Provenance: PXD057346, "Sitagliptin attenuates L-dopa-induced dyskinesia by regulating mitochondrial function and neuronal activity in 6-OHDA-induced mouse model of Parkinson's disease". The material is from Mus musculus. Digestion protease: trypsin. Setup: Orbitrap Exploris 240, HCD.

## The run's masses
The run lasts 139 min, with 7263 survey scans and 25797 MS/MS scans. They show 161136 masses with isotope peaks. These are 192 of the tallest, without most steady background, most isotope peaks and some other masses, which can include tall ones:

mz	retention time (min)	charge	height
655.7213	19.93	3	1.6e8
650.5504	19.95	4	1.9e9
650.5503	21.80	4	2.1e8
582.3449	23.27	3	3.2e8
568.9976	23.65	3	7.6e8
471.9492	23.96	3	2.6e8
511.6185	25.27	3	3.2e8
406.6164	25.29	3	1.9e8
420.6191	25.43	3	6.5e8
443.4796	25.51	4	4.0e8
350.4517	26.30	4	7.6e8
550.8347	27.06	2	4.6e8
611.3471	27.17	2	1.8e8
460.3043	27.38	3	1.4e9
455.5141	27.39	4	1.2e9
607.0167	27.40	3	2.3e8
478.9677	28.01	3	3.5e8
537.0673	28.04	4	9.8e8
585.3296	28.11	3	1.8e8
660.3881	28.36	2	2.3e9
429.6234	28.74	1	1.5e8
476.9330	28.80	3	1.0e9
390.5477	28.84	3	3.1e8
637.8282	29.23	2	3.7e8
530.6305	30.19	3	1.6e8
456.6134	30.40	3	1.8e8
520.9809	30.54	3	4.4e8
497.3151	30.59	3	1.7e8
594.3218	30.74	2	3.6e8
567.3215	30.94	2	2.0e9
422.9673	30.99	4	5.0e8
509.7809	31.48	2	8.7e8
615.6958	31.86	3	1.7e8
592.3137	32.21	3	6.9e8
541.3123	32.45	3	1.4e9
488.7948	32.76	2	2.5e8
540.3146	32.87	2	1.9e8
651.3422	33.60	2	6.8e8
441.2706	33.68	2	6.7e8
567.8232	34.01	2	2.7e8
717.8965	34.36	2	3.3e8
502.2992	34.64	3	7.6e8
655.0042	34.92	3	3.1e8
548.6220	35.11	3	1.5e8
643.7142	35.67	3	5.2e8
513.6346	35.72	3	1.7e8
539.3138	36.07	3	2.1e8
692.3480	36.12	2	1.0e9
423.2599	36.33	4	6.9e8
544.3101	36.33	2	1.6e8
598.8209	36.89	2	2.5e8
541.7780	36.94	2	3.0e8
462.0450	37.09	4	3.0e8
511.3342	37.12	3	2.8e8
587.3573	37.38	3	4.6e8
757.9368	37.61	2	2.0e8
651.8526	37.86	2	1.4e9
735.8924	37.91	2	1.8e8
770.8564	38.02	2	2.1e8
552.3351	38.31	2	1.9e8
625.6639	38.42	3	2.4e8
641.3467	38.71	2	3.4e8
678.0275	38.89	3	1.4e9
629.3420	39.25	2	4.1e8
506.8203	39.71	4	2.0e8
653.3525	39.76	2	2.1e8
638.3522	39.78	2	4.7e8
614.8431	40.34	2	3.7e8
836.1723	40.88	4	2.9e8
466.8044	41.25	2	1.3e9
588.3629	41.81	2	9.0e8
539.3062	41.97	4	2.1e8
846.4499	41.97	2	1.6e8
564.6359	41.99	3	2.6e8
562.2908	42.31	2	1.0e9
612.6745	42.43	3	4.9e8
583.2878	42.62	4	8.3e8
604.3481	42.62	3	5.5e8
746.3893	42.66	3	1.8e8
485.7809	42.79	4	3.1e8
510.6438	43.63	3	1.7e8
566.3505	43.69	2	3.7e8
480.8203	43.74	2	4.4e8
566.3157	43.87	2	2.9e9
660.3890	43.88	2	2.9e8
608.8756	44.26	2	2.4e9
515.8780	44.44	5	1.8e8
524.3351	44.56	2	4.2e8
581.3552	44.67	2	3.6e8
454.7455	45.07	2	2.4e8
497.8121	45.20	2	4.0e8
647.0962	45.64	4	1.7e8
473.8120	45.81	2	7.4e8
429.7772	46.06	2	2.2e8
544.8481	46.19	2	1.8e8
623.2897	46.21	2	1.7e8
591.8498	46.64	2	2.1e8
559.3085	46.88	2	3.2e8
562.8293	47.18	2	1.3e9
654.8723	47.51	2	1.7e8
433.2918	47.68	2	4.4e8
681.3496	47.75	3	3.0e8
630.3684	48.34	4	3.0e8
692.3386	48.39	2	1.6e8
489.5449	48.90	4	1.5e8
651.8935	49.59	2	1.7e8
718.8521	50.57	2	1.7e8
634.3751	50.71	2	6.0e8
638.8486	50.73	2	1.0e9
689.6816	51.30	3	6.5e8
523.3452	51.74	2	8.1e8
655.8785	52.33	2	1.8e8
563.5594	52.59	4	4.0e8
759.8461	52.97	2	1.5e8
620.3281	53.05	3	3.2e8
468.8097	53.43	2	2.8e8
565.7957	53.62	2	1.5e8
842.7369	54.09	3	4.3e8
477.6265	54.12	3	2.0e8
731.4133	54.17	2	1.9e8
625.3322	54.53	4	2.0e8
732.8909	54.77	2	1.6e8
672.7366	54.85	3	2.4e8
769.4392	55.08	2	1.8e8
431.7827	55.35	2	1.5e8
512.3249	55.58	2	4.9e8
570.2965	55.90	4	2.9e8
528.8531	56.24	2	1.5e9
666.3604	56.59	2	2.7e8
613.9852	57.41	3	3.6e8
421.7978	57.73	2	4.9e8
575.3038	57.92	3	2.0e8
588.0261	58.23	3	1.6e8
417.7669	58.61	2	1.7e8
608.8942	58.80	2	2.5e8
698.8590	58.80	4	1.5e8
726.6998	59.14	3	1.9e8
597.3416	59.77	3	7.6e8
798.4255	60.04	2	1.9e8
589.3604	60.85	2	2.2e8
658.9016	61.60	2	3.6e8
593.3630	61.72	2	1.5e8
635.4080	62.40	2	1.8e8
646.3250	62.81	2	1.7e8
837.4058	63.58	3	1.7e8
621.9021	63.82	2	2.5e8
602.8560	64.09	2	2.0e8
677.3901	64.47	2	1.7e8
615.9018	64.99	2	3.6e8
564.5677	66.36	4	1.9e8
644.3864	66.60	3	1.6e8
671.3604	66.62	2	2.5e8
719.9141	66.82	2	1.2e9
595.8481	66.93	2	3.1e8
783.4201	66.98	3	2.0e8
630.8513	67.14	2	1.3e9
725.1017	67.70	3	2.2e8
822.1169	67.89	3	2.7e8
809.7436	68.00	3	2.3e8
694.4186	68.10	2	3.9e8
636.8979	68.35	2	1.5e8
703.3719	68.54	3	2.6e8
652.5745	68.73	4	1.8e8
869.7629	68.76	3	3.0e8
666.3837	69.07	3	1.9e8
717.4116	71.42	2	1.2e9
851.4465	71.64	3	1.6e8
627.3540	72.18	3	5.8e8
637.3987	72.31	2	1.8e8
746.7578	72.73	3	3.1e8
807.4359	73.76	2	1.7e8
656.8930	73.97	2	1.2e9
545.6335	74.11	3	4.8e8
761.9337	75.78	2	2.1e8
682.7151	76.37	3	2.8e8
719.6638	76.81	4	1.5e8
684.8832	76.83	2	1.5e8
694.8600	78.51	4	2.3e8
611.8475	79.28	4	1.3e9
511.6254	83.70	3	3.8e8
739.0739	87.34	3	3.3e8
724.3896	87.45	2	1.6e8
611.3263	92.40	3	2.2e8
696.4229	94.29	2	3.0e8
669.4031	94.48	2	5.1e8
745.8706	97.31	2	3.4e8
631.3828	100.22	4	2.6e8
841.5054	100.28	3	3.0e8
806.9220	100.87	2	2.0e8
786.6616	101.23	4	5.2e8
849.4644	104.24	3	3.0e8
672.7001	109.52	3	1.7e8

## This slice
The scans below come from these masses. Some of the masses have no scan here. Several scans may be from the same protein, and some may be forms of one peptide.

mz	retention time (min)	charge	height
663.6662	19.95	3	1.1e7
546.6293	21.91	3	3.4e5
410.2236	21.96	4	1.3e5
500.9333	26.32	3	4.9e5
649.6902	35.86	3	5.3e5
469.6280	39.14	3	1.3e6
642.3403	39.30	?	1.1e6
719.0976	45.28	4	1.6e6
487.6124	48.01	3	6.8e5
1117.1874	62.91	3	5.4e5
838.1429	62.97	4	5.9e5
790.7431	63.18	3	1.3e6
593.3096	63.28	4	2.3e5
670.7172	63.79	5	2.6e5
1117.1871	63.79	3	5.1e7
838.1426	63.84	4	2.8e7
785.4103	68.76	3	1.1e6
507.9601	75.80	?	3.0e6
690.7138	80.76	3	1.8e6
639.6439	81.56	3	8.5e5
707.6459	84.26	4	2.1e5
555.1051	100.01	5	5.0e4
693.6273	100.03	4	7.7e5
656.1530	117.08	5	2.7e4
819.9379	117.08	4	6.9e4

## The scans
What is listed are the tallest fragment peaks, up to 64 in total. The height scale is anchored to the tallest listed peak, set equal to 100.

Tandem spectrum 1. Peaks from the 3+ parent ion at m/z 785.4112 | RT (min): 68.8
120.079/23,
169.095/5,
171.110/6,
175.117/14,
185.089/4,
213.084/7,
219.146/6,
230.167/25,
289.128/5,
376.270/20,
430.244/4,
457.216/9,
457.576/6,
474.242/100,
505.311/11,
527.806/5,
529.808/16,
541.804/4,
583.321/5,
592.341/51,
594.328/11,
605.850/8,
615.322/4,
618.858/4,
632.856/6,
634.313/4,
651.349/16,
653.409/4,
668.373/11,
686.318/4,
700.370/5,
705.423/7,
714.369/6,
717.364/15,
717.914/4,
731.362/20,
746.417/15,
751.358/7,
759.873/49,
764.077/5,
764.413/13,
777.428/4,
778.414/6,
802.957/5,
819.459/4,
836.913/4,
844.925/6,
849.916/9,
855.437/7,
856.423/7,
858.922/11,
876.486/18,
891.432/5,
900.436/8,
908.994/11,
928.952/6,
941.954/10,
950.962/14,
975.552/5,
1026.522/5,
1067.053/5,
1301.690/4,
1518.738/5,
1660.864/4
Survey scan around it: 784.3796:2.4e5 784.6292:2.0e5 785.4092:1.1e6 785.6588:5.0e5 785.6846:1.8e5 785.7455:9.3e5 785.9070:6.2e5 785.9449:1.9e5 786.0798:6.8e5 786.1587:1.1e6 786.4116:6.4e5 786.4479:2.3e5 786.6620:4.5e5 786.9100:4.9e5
Assignment: [TMT6plex]-AEQGRTPLM[Oxidation]VAVGLPDPAMR
Certainty: very high, 99%
From: Ankyrin repeat domain-containing protein 63 (Ankrd63, A2ARS0)
Fragment ions: 175.117 [y1], 230.167 [whole tag], 289.128 [y2-NH3], 430.244 [b2], 457.216 [y4-NH3], 474.242 [y4], 541.804 [b8(2+)], 615.322 [b4], 686.318 [y6], 700.370 [b11(2+)], 764.077 [prec-CH4SO(3+)], 764.413 [prec-CH4SO(3+) iso1], 778.414 [b13(2+)], 855.437 [b6-NH3], 856.423 [y8], 1026.522 [y10]

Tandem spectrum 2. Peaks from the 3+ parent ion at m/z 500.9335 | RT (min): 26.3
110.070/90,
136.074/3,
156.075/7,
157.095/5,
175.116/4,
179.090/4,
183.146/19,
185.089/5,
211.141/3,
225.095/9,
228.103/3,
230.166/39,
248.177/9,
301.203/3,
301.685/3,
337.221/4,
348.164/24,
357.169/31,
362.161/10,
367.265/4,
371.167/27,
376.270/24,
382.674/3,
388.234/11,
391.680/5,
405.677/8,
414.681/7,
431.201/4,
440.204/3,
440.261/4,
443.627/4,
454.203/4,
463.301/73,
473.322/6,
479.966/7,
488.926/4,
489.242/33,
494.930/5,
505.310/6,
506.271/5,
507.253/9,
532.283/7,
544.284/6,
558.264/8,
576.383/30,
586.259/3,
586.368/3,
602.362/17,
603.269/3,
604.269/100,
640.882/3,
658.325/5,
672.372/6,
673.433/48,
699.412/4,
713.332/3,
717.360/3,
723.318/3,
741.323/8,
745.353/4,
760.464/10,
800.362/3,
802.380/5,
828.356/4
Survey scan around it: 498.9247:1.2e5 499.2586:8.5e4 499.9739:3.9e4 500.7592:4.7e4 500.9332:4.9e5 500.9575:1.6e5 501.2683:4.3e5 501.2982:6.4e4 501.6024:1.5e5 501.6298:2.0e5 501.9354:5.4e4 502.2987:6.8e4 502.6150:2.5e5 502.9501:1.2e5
Assignment: [TMT6plex]-AAGDGGSGPPEK[TMT6plex]
Certainty: high, 90%
From: E3 ubiquitin-protein ligase BRE1B (Rnf40, Q3U319)
Fragment ions: 230.166 [whole tag], 301.203 [b1], 301.685 [y3(2+)], 376.270 [y1], 494.930 [prec-H2O(3+)], 505.310 [y2], 544.284 [b4], 602.362 [y3], 658.325 [b6], 699.412 [y4], 717.360 [a7], 745.353 [b7], 802.380 [b8]

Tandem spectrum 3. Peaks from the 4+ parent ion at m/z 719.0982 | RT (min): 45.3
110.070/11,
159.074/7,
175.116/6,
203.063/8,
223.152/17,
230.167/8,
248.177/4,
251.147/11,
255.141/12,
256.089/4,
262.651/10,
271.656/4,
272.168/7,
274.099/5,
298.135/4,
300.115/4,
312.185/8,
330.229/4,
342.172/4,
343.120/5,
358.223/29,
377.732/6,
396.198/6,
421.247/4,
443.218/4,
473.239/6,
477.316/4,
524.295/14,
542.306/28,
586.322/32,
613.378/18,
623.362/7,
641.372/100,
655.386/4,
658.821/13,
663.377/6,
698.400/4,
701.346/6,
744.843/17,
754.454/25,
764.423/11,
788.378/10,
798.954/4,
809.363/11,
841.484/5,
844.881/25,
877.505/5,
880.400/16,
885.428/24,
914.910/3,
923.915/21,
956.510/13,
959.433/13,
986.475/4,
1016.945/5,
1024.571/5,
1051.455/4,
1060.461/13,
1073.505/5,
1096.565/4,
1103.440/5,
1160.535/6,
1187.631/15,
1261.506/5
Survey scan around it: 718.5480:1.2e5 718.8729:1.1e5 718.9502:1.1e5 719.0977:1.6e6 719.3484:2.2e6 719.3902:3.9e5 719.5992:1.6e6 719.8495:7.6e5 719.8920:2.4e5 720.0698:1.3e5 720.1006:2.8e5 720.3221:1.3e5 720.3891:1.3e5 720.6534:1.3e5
Assignment: [TMT6plex]-QPSVISDASAAEGDRSSTPSDINSPR
Certainty: very high, 99%
From: Isoform 2 of Kazrin (Kazn, Q69ZS8-2) (or a close relative)
Fragment ions: 159.074 [internal AS], 175.116 [y1], 203.063 [internal SD], 230.167 [whole tag], 255.141 [y2-NH3], 256.089 [internal SDA-H2O], 272.168 [y2], 274.099 [internal SDA], 300.115 [internal PSD], 330.229 [a1], 342.172 [y3-NH3], 358.223 [b1], 443.218 [y8(2+)], 473.239 [y4], 524.295 [b3-H2O], 542.306 [b3], 586.322 [y5], 613.378 [a4], 623.362 [b4-H2O], 641.372 [b4], 658.821 [y12(2+)], 701.346 [y6], 744.843 [y14(2+)], 754.454 [b5], 788.378 [y7], 809.363 [y15(2+)], 841.484 [b6], 844.881 [y16(2+)], 880.400 [y17(2+)], 885.428 [y8], 914.910 [y18-H2O(2+)], 923.915 [y18(2+)], 956.510 [b7], 959.433 [y19(2+)], 986.475 [y9], 1016.945 [y20(2+)], 1051.455 [y21-H2O(2+)], 1060.461 [y21(2+)], 1073.505 [y10], 1096.565 [b9-H2O], 1160.535 [y11]

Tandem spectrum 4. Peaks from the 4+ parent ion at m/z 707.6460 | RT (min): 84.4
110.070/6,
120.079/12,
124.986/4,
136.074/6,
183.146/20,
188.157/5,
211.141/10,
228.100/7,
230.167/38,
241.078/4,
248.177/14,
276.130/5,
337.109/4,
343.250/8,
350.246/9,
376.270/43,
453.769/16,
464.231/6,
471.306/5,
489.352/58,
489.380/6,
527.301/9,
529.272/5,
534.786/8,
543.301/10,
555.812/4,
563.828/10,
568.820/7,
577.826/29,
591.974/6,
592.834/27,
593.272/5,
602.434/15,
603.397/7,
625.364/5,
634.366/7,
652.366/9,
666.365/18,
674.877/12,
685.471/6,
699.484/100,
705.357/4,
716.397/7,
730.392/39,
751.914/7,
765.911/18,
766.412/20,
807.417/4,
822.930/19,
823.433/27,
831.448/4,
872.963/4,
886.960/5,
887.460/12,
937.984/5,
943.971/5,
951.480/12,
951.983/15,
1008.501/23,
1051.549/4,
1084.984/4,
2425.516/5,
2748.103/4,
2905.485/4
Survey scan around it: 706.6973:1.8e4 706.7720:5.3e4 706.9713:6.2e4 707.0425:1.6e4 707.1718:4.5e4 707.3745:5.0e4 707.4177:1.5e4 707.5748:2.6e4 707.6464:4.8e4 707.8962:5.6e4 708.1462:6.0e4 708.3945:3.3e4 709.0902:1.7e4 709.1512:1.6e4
Assignment: [TMT6plex]-IAGLC[Carbamidomethyl]NRAVFQANQENLPILK[TMT6plex]
Certainty: very high, 99%
From: Sodium/potassium-transporting ATPase subunit alpha-1 (Atp1a1, Q8VDN2)
Fragment ions: 120.079 [imm. F], 183.146 [internal LP-CO], 211.141 [internal LP], 230.167 [whole tag], 276.130 [internal FQ], 343.250 [b1], 350.246 [y4(2+)], 376.270 [y1], 471.306 [b3], 489.352 [y2], 534.786 [b8-NH3(2+)], 543.301 [b8(2+)], 592.834 [b9(2+)], 602.434 [y3], 666.365 [b10(2+)], 699.484 [y4], 730.392 [b11(2+)], 765.911 [b12(2+)], 766.412 [b12(2+) iso1], 822.930 [b13(2+)], 823.433 [b13(2+) iso1], 886.960 [b14(2+)], 951.480 [b15(2+)], 951.983 [b15(2+) iso1], 1008.501 [b16(2+)]

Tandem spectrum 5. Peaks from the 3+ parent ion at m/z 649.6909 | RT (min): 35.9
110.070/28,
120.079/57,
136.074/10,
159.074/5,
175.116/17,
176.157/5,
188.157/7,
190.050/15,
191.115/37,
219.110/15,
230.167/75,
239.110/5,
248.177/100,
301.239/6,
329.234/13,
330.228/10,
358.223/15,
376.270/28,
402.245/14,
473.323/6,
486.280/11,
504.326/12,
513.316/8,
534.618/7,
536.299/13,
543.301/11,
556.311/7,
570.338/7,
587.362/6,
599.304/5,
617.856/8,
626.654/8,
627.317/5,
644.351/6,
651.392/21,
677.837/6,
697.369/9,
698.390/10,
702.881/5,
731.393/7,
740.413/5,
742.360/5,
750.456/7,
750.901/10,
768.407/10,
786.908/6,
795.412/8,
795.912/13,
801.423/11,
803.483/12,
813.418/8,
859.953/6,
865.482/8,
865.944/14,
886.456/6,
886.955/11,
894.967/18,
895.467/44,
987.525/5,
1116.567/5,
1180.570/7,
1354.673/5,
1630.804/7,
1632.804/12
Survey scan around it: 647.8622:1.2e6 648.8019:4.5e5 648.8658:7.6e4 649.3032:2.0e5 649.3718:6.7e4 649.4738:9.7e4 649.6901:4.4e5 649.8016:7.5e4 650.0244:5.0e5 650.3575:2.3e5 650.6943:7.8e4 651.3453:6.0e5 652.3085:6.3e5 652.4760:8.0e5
Assignment: [TMT6plex]-QQGPGAGTRDVFQK[TMT6plex]
Certainty: very high, 99%
From: TAF6-like RNA polymerase II p300/CBP-associated factor-associated factor 65 kDa subunit 6L (Taf6l, Q8R2K4)
Fragment ions: 120.079 [imm. F], 230.167 [whole tag], 330.228 [a1], 358.223 [b1], 376.270 [y1], 486.280 [b2], 504.326 [y2], 543.301 [b3], 599.304 [b10(2+)], 651.392 [y3], 697.369 [b5], 702.881 [y11(2+)], 731.393 [y12(2+)], 740.413 [a6], 750.456 [y4], 768.407 [b6], 786.908 [y13-NH3(2+)], 865.482 [y5], 1180.570 [b10-NH3]

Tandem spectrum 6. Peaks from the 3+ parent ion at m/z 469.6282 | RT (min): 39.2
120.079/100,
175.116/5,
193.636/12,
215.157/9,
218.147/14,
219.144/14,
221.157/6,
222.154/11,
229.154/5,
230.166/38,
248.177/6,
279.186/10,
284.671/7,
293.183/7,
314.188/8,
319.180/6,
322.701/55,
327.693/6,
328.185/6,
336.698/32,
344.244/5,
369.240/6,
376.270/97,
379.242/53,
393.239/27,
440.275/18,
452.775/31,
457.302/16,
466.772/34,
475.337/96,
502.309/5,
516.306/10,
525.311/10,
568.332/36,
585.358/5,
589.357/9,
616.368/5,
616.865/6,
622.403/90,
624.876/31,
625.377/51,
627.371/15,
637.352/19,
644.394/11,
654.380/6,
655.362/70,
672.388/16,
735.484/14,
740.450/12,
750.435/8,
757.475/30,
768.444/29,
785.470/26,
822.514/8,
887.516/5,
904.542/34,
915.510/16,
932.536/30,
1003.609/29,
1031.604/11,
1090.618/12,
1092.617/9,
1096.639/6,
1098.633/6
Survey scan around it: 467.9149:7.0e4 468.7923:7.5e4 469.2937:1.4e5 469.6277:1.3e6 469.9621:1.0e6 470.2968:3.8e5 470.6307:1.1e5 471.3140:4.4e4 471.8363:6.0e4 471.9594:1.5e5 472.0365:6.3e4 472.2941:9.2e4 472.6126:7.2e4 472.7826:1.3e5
Assignment: [TMT6plex]-RAQSLFVK[TMT6plex]
Certainty: very high, 99%
From: Dedicator of cytokinesis protein 11 (Dock11, A2AF47)
Fragment ions: 120.079 [imm. F], 193.636 [b1(2+)], 229.154 [b2(2+)], 230.166 [whole tag], 284.671 [b3-NH3(2+)], 293.183 [b3(2+)], 327.693 [b4-H2O(2+)], 328.185 [b4-NH3(2+)], 336.698 [b4(2+)], 376.270 [y1], 393.239 [b5(2+)], 440.275 [b2-NH3], 457.302 [b2], 466.772 [b6(2+)], 475.337 [y2], 516.306 [b7(2+)], 568.332 [b3-NH3], 585.358 [b3], 622.403 [y3], 644.394 [a4], 654.380 [b4-H2O], 655.362 [b4-NH3], 672.388 [b4], 735.484 [y4], 757.475 [a5], 768.444 [b5-NH3], 785.470 [b5], 822.514 [y5], 904.542 [a6], 915.510 [b6-NH3], 932.536 [b6], 1003.609 [a7], 1031.604 [b7]

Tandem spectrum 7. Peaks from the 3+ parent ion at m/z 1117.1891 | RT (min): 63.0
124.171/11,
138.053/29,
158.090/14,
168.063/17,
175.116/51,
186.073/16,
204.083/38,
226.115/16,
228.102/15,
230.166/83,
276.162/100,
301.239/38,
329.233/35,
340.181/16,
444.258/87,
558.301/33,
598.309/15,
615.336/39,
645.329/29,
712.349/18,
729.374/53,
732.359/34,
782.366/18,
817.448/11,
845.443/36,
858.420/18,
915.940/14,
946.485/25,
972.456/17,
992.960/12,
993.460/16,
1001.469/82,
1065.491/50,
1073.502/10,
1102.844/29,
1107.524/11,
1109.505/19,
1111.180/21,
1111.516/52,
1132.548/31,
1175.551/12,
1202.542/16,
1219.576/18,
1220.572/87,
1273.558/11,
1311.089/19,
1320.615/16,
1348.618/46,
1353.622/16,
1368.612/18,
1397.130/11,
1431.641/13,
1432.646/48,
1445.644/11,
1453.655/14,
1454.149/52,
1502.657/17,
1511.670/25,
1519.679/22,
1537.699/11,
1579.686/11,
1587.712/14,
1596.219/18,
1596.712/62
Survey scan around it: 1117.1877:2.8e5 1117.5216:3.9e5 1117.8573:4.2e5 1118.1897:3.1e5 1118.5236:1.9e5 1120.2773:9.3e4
Assignment: [TMT6plex]-VDNSSLTGESEPQTRSPDFTNENPLETR
Certainty: very high, 99%
From: Sodium/potassium-transporting ATPase subunit alpha-1 (Atp1a1, Q8VDN2)
Fragment ions: 158.090 [y1-NH3], 175.116 [y1], 226.115 [internal PQ], 230.166 [whole tag], 276.162 [y2], 301.239 [a1], 329.233 [b1], 340.181 [internal PLE], 444.258 [b2], 558.301 [b3], 598.309 [y5-NH3], 615.336 [y5], 645.329 [b4], 712.349 [y6-NH3], 729.374 [y6], 732.359 [b5], 817.448 [a6], 845.443 [b6], 858.420 [y7], 915.940 [b15(2+)], 946.485 [b7], 972.456 [y8], 992.960 [y17-NH3(2+)], 993.460 [y17-NH3(2+) iso1], 1001.469 [y17(2+)], 1065.491 [b18(2+)], 1073.502 [y9], 1109.505 [y19(2+)], 1111.180 [prec-H2O(3+)], 1111.516 [prec-NH3(3+)], 1132.548 [b9], 1202.542 [y21(2+)], 1219.576 [b10], 1220.572 [y10], 1311.089 [b22(2+)], 1348.618 [b11], 1432.646 [y12], 1453.655 [y26(2+)], 1502.657 [y13-NH3], 1519.679 [y13], 1537.699 [b26(2+)]

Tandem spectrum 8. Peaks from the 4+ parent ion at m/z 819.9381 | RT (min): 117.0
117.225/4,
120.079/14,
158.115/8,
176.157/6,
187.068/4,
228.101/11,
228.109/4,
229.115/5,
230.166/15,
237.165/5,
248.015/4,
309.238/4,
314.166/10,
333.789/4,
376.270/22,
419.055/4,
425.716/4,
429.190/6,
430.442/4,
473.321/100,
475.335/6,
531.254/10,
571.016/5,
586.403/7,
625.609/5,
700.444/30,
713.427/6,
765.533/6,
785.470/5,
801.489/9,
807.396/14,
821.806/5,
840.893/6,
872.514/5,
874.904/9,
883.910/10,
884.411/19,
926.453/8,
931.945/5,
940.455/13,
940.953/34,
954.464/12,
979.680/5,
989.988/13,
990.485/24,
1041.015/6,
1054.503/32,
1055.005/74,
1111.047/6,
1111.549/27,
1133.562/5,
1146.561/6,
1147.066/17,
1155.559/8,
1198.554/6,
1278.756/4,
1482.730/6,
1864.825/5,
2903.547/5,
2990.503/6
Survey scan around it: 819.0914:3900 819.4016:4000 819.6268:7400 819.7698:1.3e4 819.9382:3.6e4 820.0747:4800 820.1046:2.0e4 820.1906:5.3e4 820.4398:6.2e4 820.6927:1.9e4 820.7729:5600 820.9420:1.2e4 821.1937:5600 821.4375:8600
Assignment: [TMT6plex]-EGDLYFPEDREVSLVELALATNIPK[TMT6plex]
Certainty: very high, 99%
From: TAF6-like RNA polymerase II p300/CBP-associated factor-associated factor 65 kDa subunit 6L (Taf6l, Q8R2K4)
Fragment ions: 120.079 [imm. F], 229.115 [internal DL], 230.166 [whole tag], 237.165 [y2(2+)], 314.166 [internal ELA], 376.270 [y1], 473.321 [y2], 531.254 [b3], 586.403 [y3], 700.444 [y4], 801.489 [y5], 807.396 [b5], 874.904 [b13-H2O(2+)], 883.910 [b13(2+)], 884.411 [b13(2+) iso1], 931.945 [b14-NH3(2+)], 940.455 [b14(2+)], 954.464 [b6], 989.988 [b15(2+)], 990.485 [b15(2+) iso1], 1054.503 [b16(2+)], 1055.005 [b16(2+) iso1], 1111.047 [b17(2+)], 1146.561 [b18(2+)], 1147.066 [b18(2+) iso1]

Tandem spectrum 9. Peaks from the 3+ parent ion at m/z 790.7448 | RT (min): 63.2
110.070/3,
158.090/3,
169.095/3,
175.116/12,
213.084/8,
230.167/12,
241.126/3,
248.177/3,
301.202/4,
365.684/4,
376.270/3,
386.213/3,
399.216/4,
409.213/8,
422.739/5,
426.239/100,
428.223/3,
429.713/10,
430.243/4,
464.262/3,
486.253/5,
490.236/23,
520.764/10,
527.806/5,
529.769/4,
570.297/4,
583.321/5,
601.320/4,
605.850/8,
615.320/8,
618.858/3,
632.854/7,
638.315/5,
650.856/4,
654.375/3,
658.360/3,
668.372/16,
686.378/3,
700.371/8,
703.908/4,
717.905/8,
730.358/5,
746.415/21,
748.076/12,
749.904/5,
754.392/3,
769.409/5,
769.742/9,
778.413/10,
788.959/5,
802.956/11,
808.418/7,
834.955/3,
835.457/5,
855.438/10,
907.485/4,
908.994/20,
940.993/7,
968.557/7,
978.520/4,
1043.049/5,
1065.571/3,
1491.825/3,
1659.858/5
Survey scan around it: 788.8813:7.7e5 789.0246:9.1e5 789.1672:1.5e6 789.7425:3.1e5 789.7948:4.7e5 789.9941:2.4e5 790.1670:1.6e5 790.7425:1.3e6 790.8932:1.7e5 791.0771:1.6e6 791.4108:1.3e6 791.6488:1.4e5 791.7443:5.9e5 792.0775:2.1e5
Relative to scan 1, this peptide measures about 16.00 Da heavier. The peaks in common include scan 1's b2, b4, b11(2+), b13(2+) and y1. Shifted by that mass: that scan's y4 to 490.236.
Assignment: [TMT6plex]-AEQGRTPLM[Oxidation]VAVGLPDPAM[Oxidation]R
Certainty: very high, 99%
From: Ankyrin repeat domain-containing protein 63 (Ankrd63, A2ARS0)
Fragment ions: 158.090 [y1-NH3], 175.116 [y1], 230.167 [whole tag], 301.202 [b1], 386.213 [b5(2+)], 426.239 [y4-CH4SO], 428.223 [b6-NH3(2+)], 430.243 [b2], 490.236 [y4], 615.320 [b4], 638.315 [y6-CH4SO], 700.371 [b11(2+)], 749.904 [b12(2+)], 754.392 [b5-NH3], 769.409 [b13-H2O(2+)], 778.413 [b13(2+)], 808.418 [y8-CH4SO], 834.955 [b14(2+)], 835.457 [b14(2+) iso1], 855.438 [b6-NH3], 907.485 [y9-CH4SO], 940.993 [b16(2+)], 978.520 [y10-CH4SO], 1065.571 [b8-NH3], 1491.825 [b13-CH4SO]

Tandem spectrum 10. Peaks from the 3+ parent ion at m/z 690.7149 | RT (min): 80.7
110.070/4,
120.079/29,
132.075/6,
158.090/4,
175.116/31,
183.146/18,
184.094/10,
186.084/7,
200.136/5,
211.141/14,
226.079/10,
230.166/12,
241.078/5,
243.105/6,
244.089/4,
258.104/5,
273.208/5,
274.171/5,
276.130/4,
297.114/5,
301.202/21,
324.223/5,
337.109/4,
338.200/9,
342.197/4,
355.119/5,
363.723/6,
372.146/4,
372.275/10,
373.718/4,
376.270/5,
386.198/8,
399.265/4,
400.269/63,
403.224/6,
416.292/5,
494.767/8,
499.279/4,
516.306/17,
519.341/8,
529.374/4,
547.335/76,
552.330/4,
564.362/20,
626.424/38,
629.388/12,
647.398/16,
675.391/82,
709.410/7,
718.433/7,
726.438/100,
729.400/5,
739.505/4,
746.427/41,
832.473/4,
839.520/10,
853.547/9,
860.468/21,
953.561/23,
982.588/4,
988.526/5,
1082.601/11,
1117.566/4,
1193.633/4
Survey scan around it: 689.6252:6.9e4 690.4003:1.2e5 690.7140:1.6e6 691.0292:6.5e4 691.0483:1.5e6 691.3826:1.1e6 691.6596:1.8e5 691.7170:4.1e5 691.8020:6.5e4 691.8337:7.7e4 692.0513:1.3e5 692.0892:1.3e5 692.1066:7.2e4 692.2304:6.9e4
Assignment: [TMT6plex]-AVFQANQENLPILK[Succinyl]R
Certainty: high, 90%
From: Sodium/potassium-transporting ATPase subunit alpha-1 (Atp1a1, Q8VDN2)
Fragment ions: 120.079 [imm. F], 158.090 [y1-NH3], 175.116 [y1], 183.146 [internal LP-CO], 186.084 [internal AN], 211.141 [internal LP], 226.079 [internal EN-H2O], 230.166 [whole tag], 243.105 [internal NQ], 244.089 [internal EN], 258.104 [internal QE], 273.208 [a1], 276.130 [internal FQ], 301.202 [b1], 324.223 [internal LPI], 342.197 [internal LK[Succinyl]], 363.723 [y5(2+)], 372.146 [internal NQE], 372.275 [a2], 386.198 [y2-NH3], 400.269 [b2], 403.224 [y2], 499.279 [y3-NH3], 516.306 [y3], 519.341 [a3], 547.335 [b3], 552.330 [internal PILK[Succinyl]], 629.388 [y4], 647.398 [a4], 675.391 [b4], 709.410 [y5-NH3], 718.433 [a5], 726.438 [y5], 729.400 [b5-NH3], 746.427 [b5], 832.473 [a6], 839.520 [y6], 860.468 [b6], 953.561 [y7], 988.526 [b7], 1082.601 [y8], 1117.566 [b8], 1193.633 [y9-NH3]

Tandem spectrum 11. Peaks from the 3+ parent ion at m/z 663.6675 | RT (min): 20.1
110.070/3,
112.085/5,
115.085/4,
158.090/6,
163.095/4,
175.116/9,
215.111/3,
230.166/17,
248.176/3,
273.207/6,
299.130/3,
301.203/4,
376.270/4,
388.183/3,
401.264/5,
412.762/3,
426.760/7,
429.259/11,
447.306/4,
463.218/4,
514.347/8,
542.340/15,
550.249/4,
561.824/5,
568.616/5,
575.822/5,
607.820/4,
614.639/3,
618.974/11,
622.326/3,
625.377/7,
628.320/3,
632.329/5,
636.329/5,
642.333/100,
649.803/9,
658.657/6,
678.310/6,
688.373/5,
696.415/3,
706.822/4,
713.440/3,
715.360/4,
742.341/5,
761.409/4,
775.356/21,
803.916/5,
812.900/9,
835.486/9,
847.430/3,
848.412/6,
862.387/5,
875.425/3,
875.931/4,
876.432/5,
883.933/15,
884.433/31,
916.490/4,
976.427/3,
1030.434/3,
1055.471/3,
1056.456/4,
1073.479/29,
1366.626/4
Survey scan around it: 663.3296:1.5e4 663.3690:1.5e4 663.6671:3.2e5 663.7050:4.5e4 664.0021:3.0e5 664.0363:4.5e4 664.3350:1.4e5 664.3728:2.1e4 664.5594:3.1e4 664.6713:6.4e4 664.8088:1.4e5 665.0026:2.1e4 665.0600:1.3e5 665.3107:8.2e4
Assignment: [TMT6plex]-AGALM[Oxidation]ARPNSPQSSGSGR
Certainty: very high, 99%
From: Ankyrin repeat domain-containing protein 63 (Ankrd63, A2ARS0)
Fragment ions: 112.085 [imm. R-NH3], 158.090 [y1-NH3], 175.116 [y1], 215.111 [y2-NH3], 230.166 [whole tag], 273.207 [a1], 299.130 [internal PNS], 301.203 [b1], 388.183 [y8(2+)], 401.264 [a3], 429.259 [b3], 463.218 [y5], 514.347 [a4], 542.340 [b4], 550.249 [y6], 607.820 [b10(2+)], 625.377 [b5-CH4SO], 642.333 [prec-CH4SO(3+)], 678.310 [y7], 696.415 [b6-CH4SO], 775.356 [y8], 862.387 [y9], 976.427 [y10], 1055.471 [y11-H2O], 1056.456 [y11-NH3], 1073.479 [y11]

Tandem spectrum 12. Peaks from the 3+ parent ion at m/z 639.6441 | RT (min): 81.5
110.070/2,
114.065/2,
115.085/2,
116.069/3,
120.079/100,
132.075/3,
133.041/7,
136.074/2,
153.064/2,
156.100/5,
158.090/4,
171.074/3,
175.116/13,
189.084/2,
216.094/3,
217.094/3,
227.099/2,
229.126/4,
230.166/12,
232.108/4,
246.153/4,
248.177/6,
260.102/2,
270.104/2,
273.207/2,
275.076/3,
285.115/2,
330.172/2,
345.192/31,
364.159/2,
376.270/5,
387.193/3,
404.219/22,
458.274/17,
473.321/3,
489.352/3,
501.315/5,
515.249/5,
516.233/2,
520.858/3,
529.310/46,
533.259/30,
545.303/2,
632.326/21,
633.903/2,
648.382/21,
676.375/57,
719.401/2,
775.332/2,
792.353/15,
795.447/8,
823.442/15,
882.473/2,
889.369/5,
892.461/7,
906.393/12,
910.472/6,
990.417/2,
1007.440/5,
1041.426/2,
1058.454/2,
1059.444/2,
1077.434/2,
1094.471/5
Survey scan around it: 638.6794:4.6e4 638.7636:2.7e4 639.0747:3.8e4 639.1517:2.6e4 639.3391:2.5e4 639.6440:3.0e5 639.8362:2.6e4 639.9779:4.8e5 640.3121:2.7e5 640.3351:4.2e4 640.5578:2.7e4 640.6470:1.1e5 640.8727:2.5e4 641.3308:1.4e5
Assignment: [TMT6plex]-N[Deamidated]IAFFSTNC[Carbamidomethyl]VEGTAR
Certainty: very high, 99%
From: Sodium/potassium-transporting ATPase subunit alpha-1 (Atp1a1, Q8VDN2)
Fragment ions: 120.079 [imm. F], 133.041 [imm. C(cam)], 158.090 [y1-NH3], 171.074 [internal ST-H2O], 175.116 [y1], 189.084 [internal ST], 216.094 [internal TN], 229.126 [y2-NH3], 230.166 [whole tag], 232.108 [internal C[Carbamidomethyl]V-CO], 246.153 [y2], 260.102 [internal C[Carbamidomethyl]V], 275.076 [internal NC[Carbamidomethyl]], 330.172 [y3-NH3], 345.192 [b1], 387.193 [y4-NH3], 404.219 [y4], 458.274 [b2], 501.315 [a3], 515.249 [y5-H2O], 516.233 [y5-NH3], 529.310 [b3], 533.259 [y5], 632.326 [y6], 648.382 [a4], 676.375 [b4], 775.332 [y7-NH3], 792.353 [y7], 795.447 [a5], 823.442 [b5], 882.473 [a6], 889.369 [y8-NH3], 892.461 [b6-H2O], 906.393 [y8], 910.472 [b6], 990.417 [y9-NH3], 1007.440 [y9], 1094.471 [y10]

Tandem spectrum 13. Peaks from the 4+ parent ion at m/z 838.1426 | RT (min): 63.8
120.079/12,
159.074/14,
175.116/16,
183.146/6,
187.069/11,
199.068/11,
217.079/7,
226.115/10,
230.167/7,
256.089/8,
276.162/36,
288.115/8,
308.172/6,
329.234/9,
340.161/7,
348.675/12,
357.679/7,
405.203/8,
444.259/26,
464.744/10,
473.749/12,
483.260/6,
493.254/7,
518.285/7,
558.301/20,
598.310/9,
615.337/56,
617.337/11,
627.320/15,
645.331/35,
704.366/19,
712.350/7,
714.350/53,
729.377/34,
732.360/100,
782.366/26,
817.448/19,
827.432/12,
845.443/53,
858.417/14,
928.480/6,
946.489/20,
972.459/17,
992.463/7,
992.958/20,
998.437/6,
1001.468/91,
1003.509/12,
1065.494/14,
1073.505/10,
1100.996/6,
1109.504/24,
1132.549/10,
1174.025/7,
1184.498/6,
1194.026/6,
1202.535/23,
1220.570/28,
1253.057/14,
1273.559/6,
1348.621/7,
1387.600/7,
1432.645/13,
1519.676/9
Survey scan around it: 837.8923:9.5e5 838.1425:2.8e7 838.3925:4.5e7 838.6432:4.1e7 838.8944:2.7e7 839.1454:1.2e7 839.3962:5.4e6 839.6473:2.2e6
The same neutral mass as scan 7, at another charge. The peaks in common include that scan's y8, y9, y10, y12, y13, y17(2+), y19(2+) and y21(2+).
Assignment: [TMT6plex]-VDNSSLTGESEPQTRSPDFTNENPLETR
Certainty: very high, 99%
From: Sodium/potassium-transporting ATPase subunit alpha-1 (Atp1a1, Q8VDN2)
Fragment ions: 120.079 [imm. F], 159.074 [internal TG], 175.116 [y1], 187.069 [internal GE], 199.068 [internal ES-H2O], 217.079 [internal ES], 226.115 [internal PQ], 230.167 [whole tag], 276.162 [y2], 288.115 [internal TGE], 308.172 [y5(2+)], 329.234 [b1], 405.203 [y3], 444.259 [b2], 483.260 [internal PQTR], 518.285 [y4], 558.301 [b3], 598.310 [y5-NH3], 615.337 [y5], 617.337 [a4], 627.320 [b4-H2O], 645.331 [b4], 704.366 [a5], 712.350 [y6-NH3], 714.350 [b5-H2O], 729.377 [y6], 732.360 [b5], 817.448 [a6], 827.432 [b6-H2O], 845.443 [b6], 858.417 [y7], 928.480 [b7-H2O], 946.489 [b7], 972.459 [y8], 992.463 [y17-H2O(2+)], 992.958 [y17-NH3(2+)], 1001.468 [y17(2+)], 1003.509 [b8], 1065.494 [b18(2+)], 1073.505 [y9], 1100.996 [y19-NH3(2+)], 1109.504 [y19(2+)], 1132.549 [b9], 1174.025 [y20(2+)], 1194.026 [y21-NH3(2+)], 1202.535 [y21(2+)], 1220.570 [y10], 1253.057 [y22(2+)], 1348.621 [b11], 1432.645 [y12], 1519.676 [y13]

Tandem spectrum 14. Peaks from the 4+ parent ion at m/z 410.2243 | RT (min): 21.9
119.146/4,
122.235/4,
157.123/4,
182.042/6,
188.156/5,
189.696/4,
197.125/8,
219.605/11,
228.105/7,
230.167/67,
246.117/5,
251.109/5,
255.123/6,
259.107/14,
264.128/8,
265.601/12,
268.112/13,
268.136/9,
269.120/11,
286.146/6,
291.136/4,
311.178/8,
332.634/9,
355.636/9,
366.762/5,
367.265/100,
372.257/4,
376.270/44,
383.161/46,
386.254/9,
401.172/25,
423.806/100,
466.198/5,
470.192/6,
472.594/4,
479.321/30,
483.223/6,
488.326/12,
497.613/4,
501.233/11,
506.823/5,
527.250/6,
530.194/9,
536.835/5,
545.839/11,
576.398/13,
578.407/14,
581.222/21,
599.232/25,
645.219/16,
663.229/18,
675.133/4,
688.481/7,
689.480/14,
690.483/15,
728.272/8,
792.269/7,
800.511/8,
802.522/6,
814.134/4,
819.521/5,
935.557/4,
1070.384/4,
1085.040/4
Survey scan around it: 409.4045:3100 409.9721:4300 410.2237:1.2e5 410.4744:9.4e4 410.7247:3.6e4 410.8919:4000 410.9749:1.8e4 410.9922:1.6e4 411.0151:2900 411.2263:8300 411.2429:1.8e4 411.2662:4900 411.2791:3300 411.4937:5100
Assignment: ERDM[Oxidation]DELK[TMT6plex]K[TMT6plex]
Certainty: very high, 99%
From: Sodium/potassium-transporting ATPase subunit alpha-1 (Atp1a1, Q8VDN2)
Fragment ions: 230.167 [whole tag], 265.601 [b4-H2O(2+)], 268.136 [b2-H2O], 269.120 [b2-NH3], 286.146 [b2], 367.265 [y2(2+)], 376.270 [y1], 383.161 [b3-H2O], 401.172 [b3], 423.806 [y3(2+)], 479.321 [y4-H2O(2+)], 488.326 [y4(2+)], 530.194 [b4-H2O], 536.835 [y5-H2O(2+)], 545.839 [y5(2+)], 599.232 [b5-CH4SO], 645.219 [b5-H2O], 663.229 [b5], 728.272 [b6-CH4SO], 792.269 [b6]

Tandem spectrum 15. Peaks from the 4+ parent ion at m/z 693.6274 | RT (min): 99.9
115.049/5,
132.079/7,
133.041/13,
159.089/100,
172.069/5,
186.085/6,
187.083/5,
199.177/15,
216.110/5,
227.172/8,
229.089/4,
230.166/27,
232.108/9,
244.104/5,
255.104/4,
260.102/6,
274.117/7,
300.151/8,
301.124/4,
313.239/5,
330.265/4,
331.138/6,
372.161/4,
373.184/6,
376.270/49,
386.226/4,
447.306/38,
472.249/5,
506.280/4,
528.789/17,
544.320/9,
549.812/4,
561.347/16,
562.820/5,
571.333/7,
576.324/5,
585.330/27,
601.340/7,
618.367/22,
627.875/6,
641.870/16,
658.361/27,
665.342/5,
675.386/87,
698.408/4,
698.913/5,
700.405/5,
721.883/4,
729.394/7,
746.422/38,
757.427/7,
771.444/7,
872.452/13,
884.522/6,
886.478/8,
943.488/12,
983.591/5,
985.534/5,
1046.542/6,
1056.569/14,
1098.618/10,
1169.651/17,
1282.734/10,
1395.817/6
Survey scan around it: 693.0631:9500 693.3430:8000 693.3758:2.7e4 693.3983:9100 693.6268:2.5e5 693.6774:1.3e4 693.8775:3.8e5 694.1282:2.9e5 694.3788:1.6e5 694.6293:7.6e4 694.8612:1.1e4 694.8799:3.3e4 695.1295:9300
Assignment: LLGDQK[TMT6plex]VDAILC[Carbamidomethyl]VAGGWAGGNAK[TMT6plex]
Certainty: very high, 99%
From: Dihydropteridine reductase (Qdpr, Q8BVI4)
Fragment ions: 115.049 [internal GG], 133.041 [imm. C(cam)], 159.089 [imm. W], 172.069 [internal GN], 186.085 [internal NA], 199.177 [a2], 216.110 [internal GW-CO], 227.172 [b2], 229.089 [internal GGN], 230.166 [whole tag], 232.108 [internal C[Carbamidomethyl]V-CO], 244.104 [internal GW], 260.102 [internal C[Carbamidomethyl]V], 274.117 [internal LC[Carbamidomethyl]], 300.151 [internal DAI], 301.124 [internal GGW], 331.138 [internal C[Carbamidomethyl]VA], 372.161 [internal AGGW], 373.184 [internal LC[Carbamidomethyl]V], 376.270 [y1], 447.306 [y2], 544.320 [y3-NH3], 549.812 [b8(2+)], 561.347 [y3], 576.324 [b9-H2O(2+)], 585.330 [b9(2+)], 601.340 [y4-NH3], 618.367 [y4], 641.870 [b10(2+)], 658.361 [y5-NH3], 675.386 [y5], 698.408 [b11(2+)], 698.913 [b11(2+) iso1], 700.405 [internal DQK[TMT6plex]V], 729.394 [y6-NH3], 746.422 [y6], 884.522 [b6], 983.591 [b7], 1046.542 [y9], 1098.618 [b8], 1169.651 [b9], 1282.734 [b10], 1395.817 [b11]

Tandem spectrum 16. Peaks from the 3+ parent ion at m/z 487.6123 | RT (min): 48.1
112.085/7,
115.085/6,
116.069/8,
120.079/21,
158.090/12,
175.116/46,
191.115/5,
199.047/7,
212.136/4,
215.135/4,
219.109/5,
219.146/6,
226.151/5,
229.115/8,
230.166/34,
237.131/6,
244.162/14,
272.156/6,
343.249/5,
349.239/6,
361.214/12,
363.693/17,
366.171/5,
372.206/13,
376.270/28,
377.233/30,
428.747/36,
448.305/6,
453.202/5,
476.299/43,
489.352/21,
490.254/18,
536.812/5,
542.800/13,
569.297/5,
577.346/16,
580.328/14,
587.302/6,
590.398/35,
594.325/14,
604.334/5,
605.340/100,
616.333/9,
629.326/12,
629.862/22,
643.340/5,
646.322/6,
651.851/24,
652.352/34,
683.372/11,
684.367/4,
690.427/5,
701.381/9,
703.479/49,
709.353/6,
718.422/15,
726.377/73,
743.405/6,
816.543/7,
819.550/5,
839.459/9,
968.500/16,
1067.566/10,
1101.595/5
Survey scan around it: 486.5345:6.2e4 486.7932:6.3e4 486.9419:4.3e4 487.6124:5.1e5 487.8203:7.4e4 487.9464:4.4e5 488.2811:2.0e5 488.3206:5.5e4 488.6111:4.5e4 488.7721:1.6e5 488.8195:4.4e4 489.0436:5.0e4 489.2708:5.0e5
Assignment: [TMT6plex]-FVEIPRESVR
Certainty: very high, 99%
From: TAF6-like RNA polymerase II p300/CBP-associated factor-associated factor 65 kDa subunit 6L (Taf6l, Q8R2K4)
Fragment ions: 112.085 [imm. R-NH3], 120.079 [imm. F], 158.090 [y1-NH3], 175.116 [y1], 229.115 [internal VE], 230.166 [whole tag], 349.239 [a1], 361.214 [y3], 363.693 [y6-NH3(2+)], 372.206 [y6(2+)], 377.233 [b1], 428.747 [y7(2+)], 448.305 [a2], 476.299 [b2], 490.254 [y4], 542.800 [y9(2+)], 569.297 [internal PRESV], 577.346 [a3], 594.325 [b8(2+)], 605.340 [b3], 629.326 [y5-NH3], 690.427 [a4], 718.422 [b4], 726.377 [y6-NH3], 743.405 [y6], 839.459 [y7-NH3], 968.500 [y8-NH3], 1067.566 [y9-NH3]

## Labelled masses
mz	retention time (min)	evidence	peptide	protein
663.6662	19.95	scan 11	[TMT6plex]-AGALM[Oxidation]ARPNSPQSSGSGR	Ankrd63
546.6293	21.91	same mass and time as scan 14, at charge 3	ERDM[Oxidation]DELK[TMT6plex]K[TMT6plex]	Atp1a1
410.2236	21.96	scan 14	ERDM[Oxidation]DELK[TMT6plex]K[TMT6plex]	Atp1a1
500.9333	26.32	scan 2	[TMT6plex]-AAGDGGSGPPEK[TMT6plex]	Rnf40
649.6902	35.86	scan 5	[TMT6plex]-QQGPGAGTRDVFQK[TMT6plex]	Taf6l
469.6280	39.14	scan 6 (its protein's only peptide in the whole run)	[TMT6plex]-RAQSLFVK[TMT6plex]	Dock11 (rests on one peptide)
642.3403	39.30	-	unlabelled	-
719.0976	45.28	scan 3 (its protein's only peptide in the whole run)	[TMT6plex]-QPSVISDASAAEGDRSSTPSDINSPR	Kazn (or a close relative) (rests on one peptide)
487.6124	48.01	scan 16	[TMT6plex]-FVEIPRESVR	Taf6l
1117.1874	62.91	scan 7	[TMT6plex]-VDNSSLTGESEPQTRSPDFTNENPLETR	Atp1a1
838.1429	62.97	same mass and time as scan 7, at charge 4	[TMT6plex]-VDNSSLTGESEPQTRSPDFTNENPLETR	Atp1a1
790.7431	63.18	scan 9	[TMT6plex]-AEQGRTPLM[Oxidation]VAVGLPDPAM[Oxidation]R	Ankrd63
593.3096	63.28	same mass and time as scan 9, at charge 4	[TMT6plex]-AEQGRTPLM[Oxidation]VAVGLPDPAM[Oxidation]R	Ankrd63
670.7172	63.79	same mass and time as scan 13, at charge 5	[TMT6plex]-VDNSSLTGESEPQTRSPDFTNENPLETR	Atp1a1
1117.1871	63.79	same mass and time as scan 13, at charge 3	[TMT6plex]-VDNSSLTGESEPQTRSPDFTNENPLETR	Atp1a1
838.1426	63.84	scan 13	[TMT6plex]-VDNSSLTGESEPQTRSPDFTNENPLETR	Atp1a1
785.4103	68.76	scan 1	[TMT6plex]-AEQGRTPLM[Oxidation]VAVGLPDPAMR	Ankrd63
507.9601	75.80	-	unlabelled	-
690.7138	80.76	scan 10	[TMT6plex]-AVFQANQENLPILK[Succinyl]R	Atp1a1
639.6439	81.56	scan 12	[TMT6plex]-N[Deamidated]IAFFSTNC[Carbamidomethyl]VEGTAR	Atp1a1
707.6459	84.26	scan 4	[TMT6plex]-IAGLC[Carbamidomethyl]NRAVFQANQENLPILK[TMT6plex]	Atp1a1
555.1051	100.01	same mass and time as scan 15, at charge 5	LLGDQK[TMT6plex]VDAILC[Carbamidomethyl]VAGGWAGGNAK[TMT6plex]	Qdpr
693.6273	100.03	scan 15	LLGDQK[TMT6plex]VDAILC[Carbamidomethyl]VAGGWAGGNAK[TMT6plex]	Qdpr
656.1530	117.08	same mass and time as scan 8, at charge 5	[TMT6plex]-EGDLYFPEDREVSLVELALATNIPK[TMT6plex]	Taf6l
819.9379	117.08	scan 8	[TMT6plex]-EGDLYFPEDREVSLVELALATNIPK[TMT6plex]	Taf6l

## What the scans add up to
- Scans 1, 9 and 11: 2 peptides of Ankyrin repeat domain-containing protein 63 (Ankrd63, A2ARS0). These scans cover residues 44-63 and 284-301 of its 390 residues.
- Scans 4, 7, 10, 12, 13 and 14: 5 peptides of Sodium/potassium-transporting ATPase subunit alpha-1 (Atp1a1, Q8VDN2). These scans cover residues 29-37, 213-255 and 424-445 of its 1023 residues.
- Scans 5, 8 and 16: 3 peptides of TAF6-like RNA polymerase II p300/CBP-associated factor-associated factor 65 kDa subunit 6L (Taf6l, Q8R2K4). These scans cover residues 9-18, 96-120 and 530-543 of its 616 residues.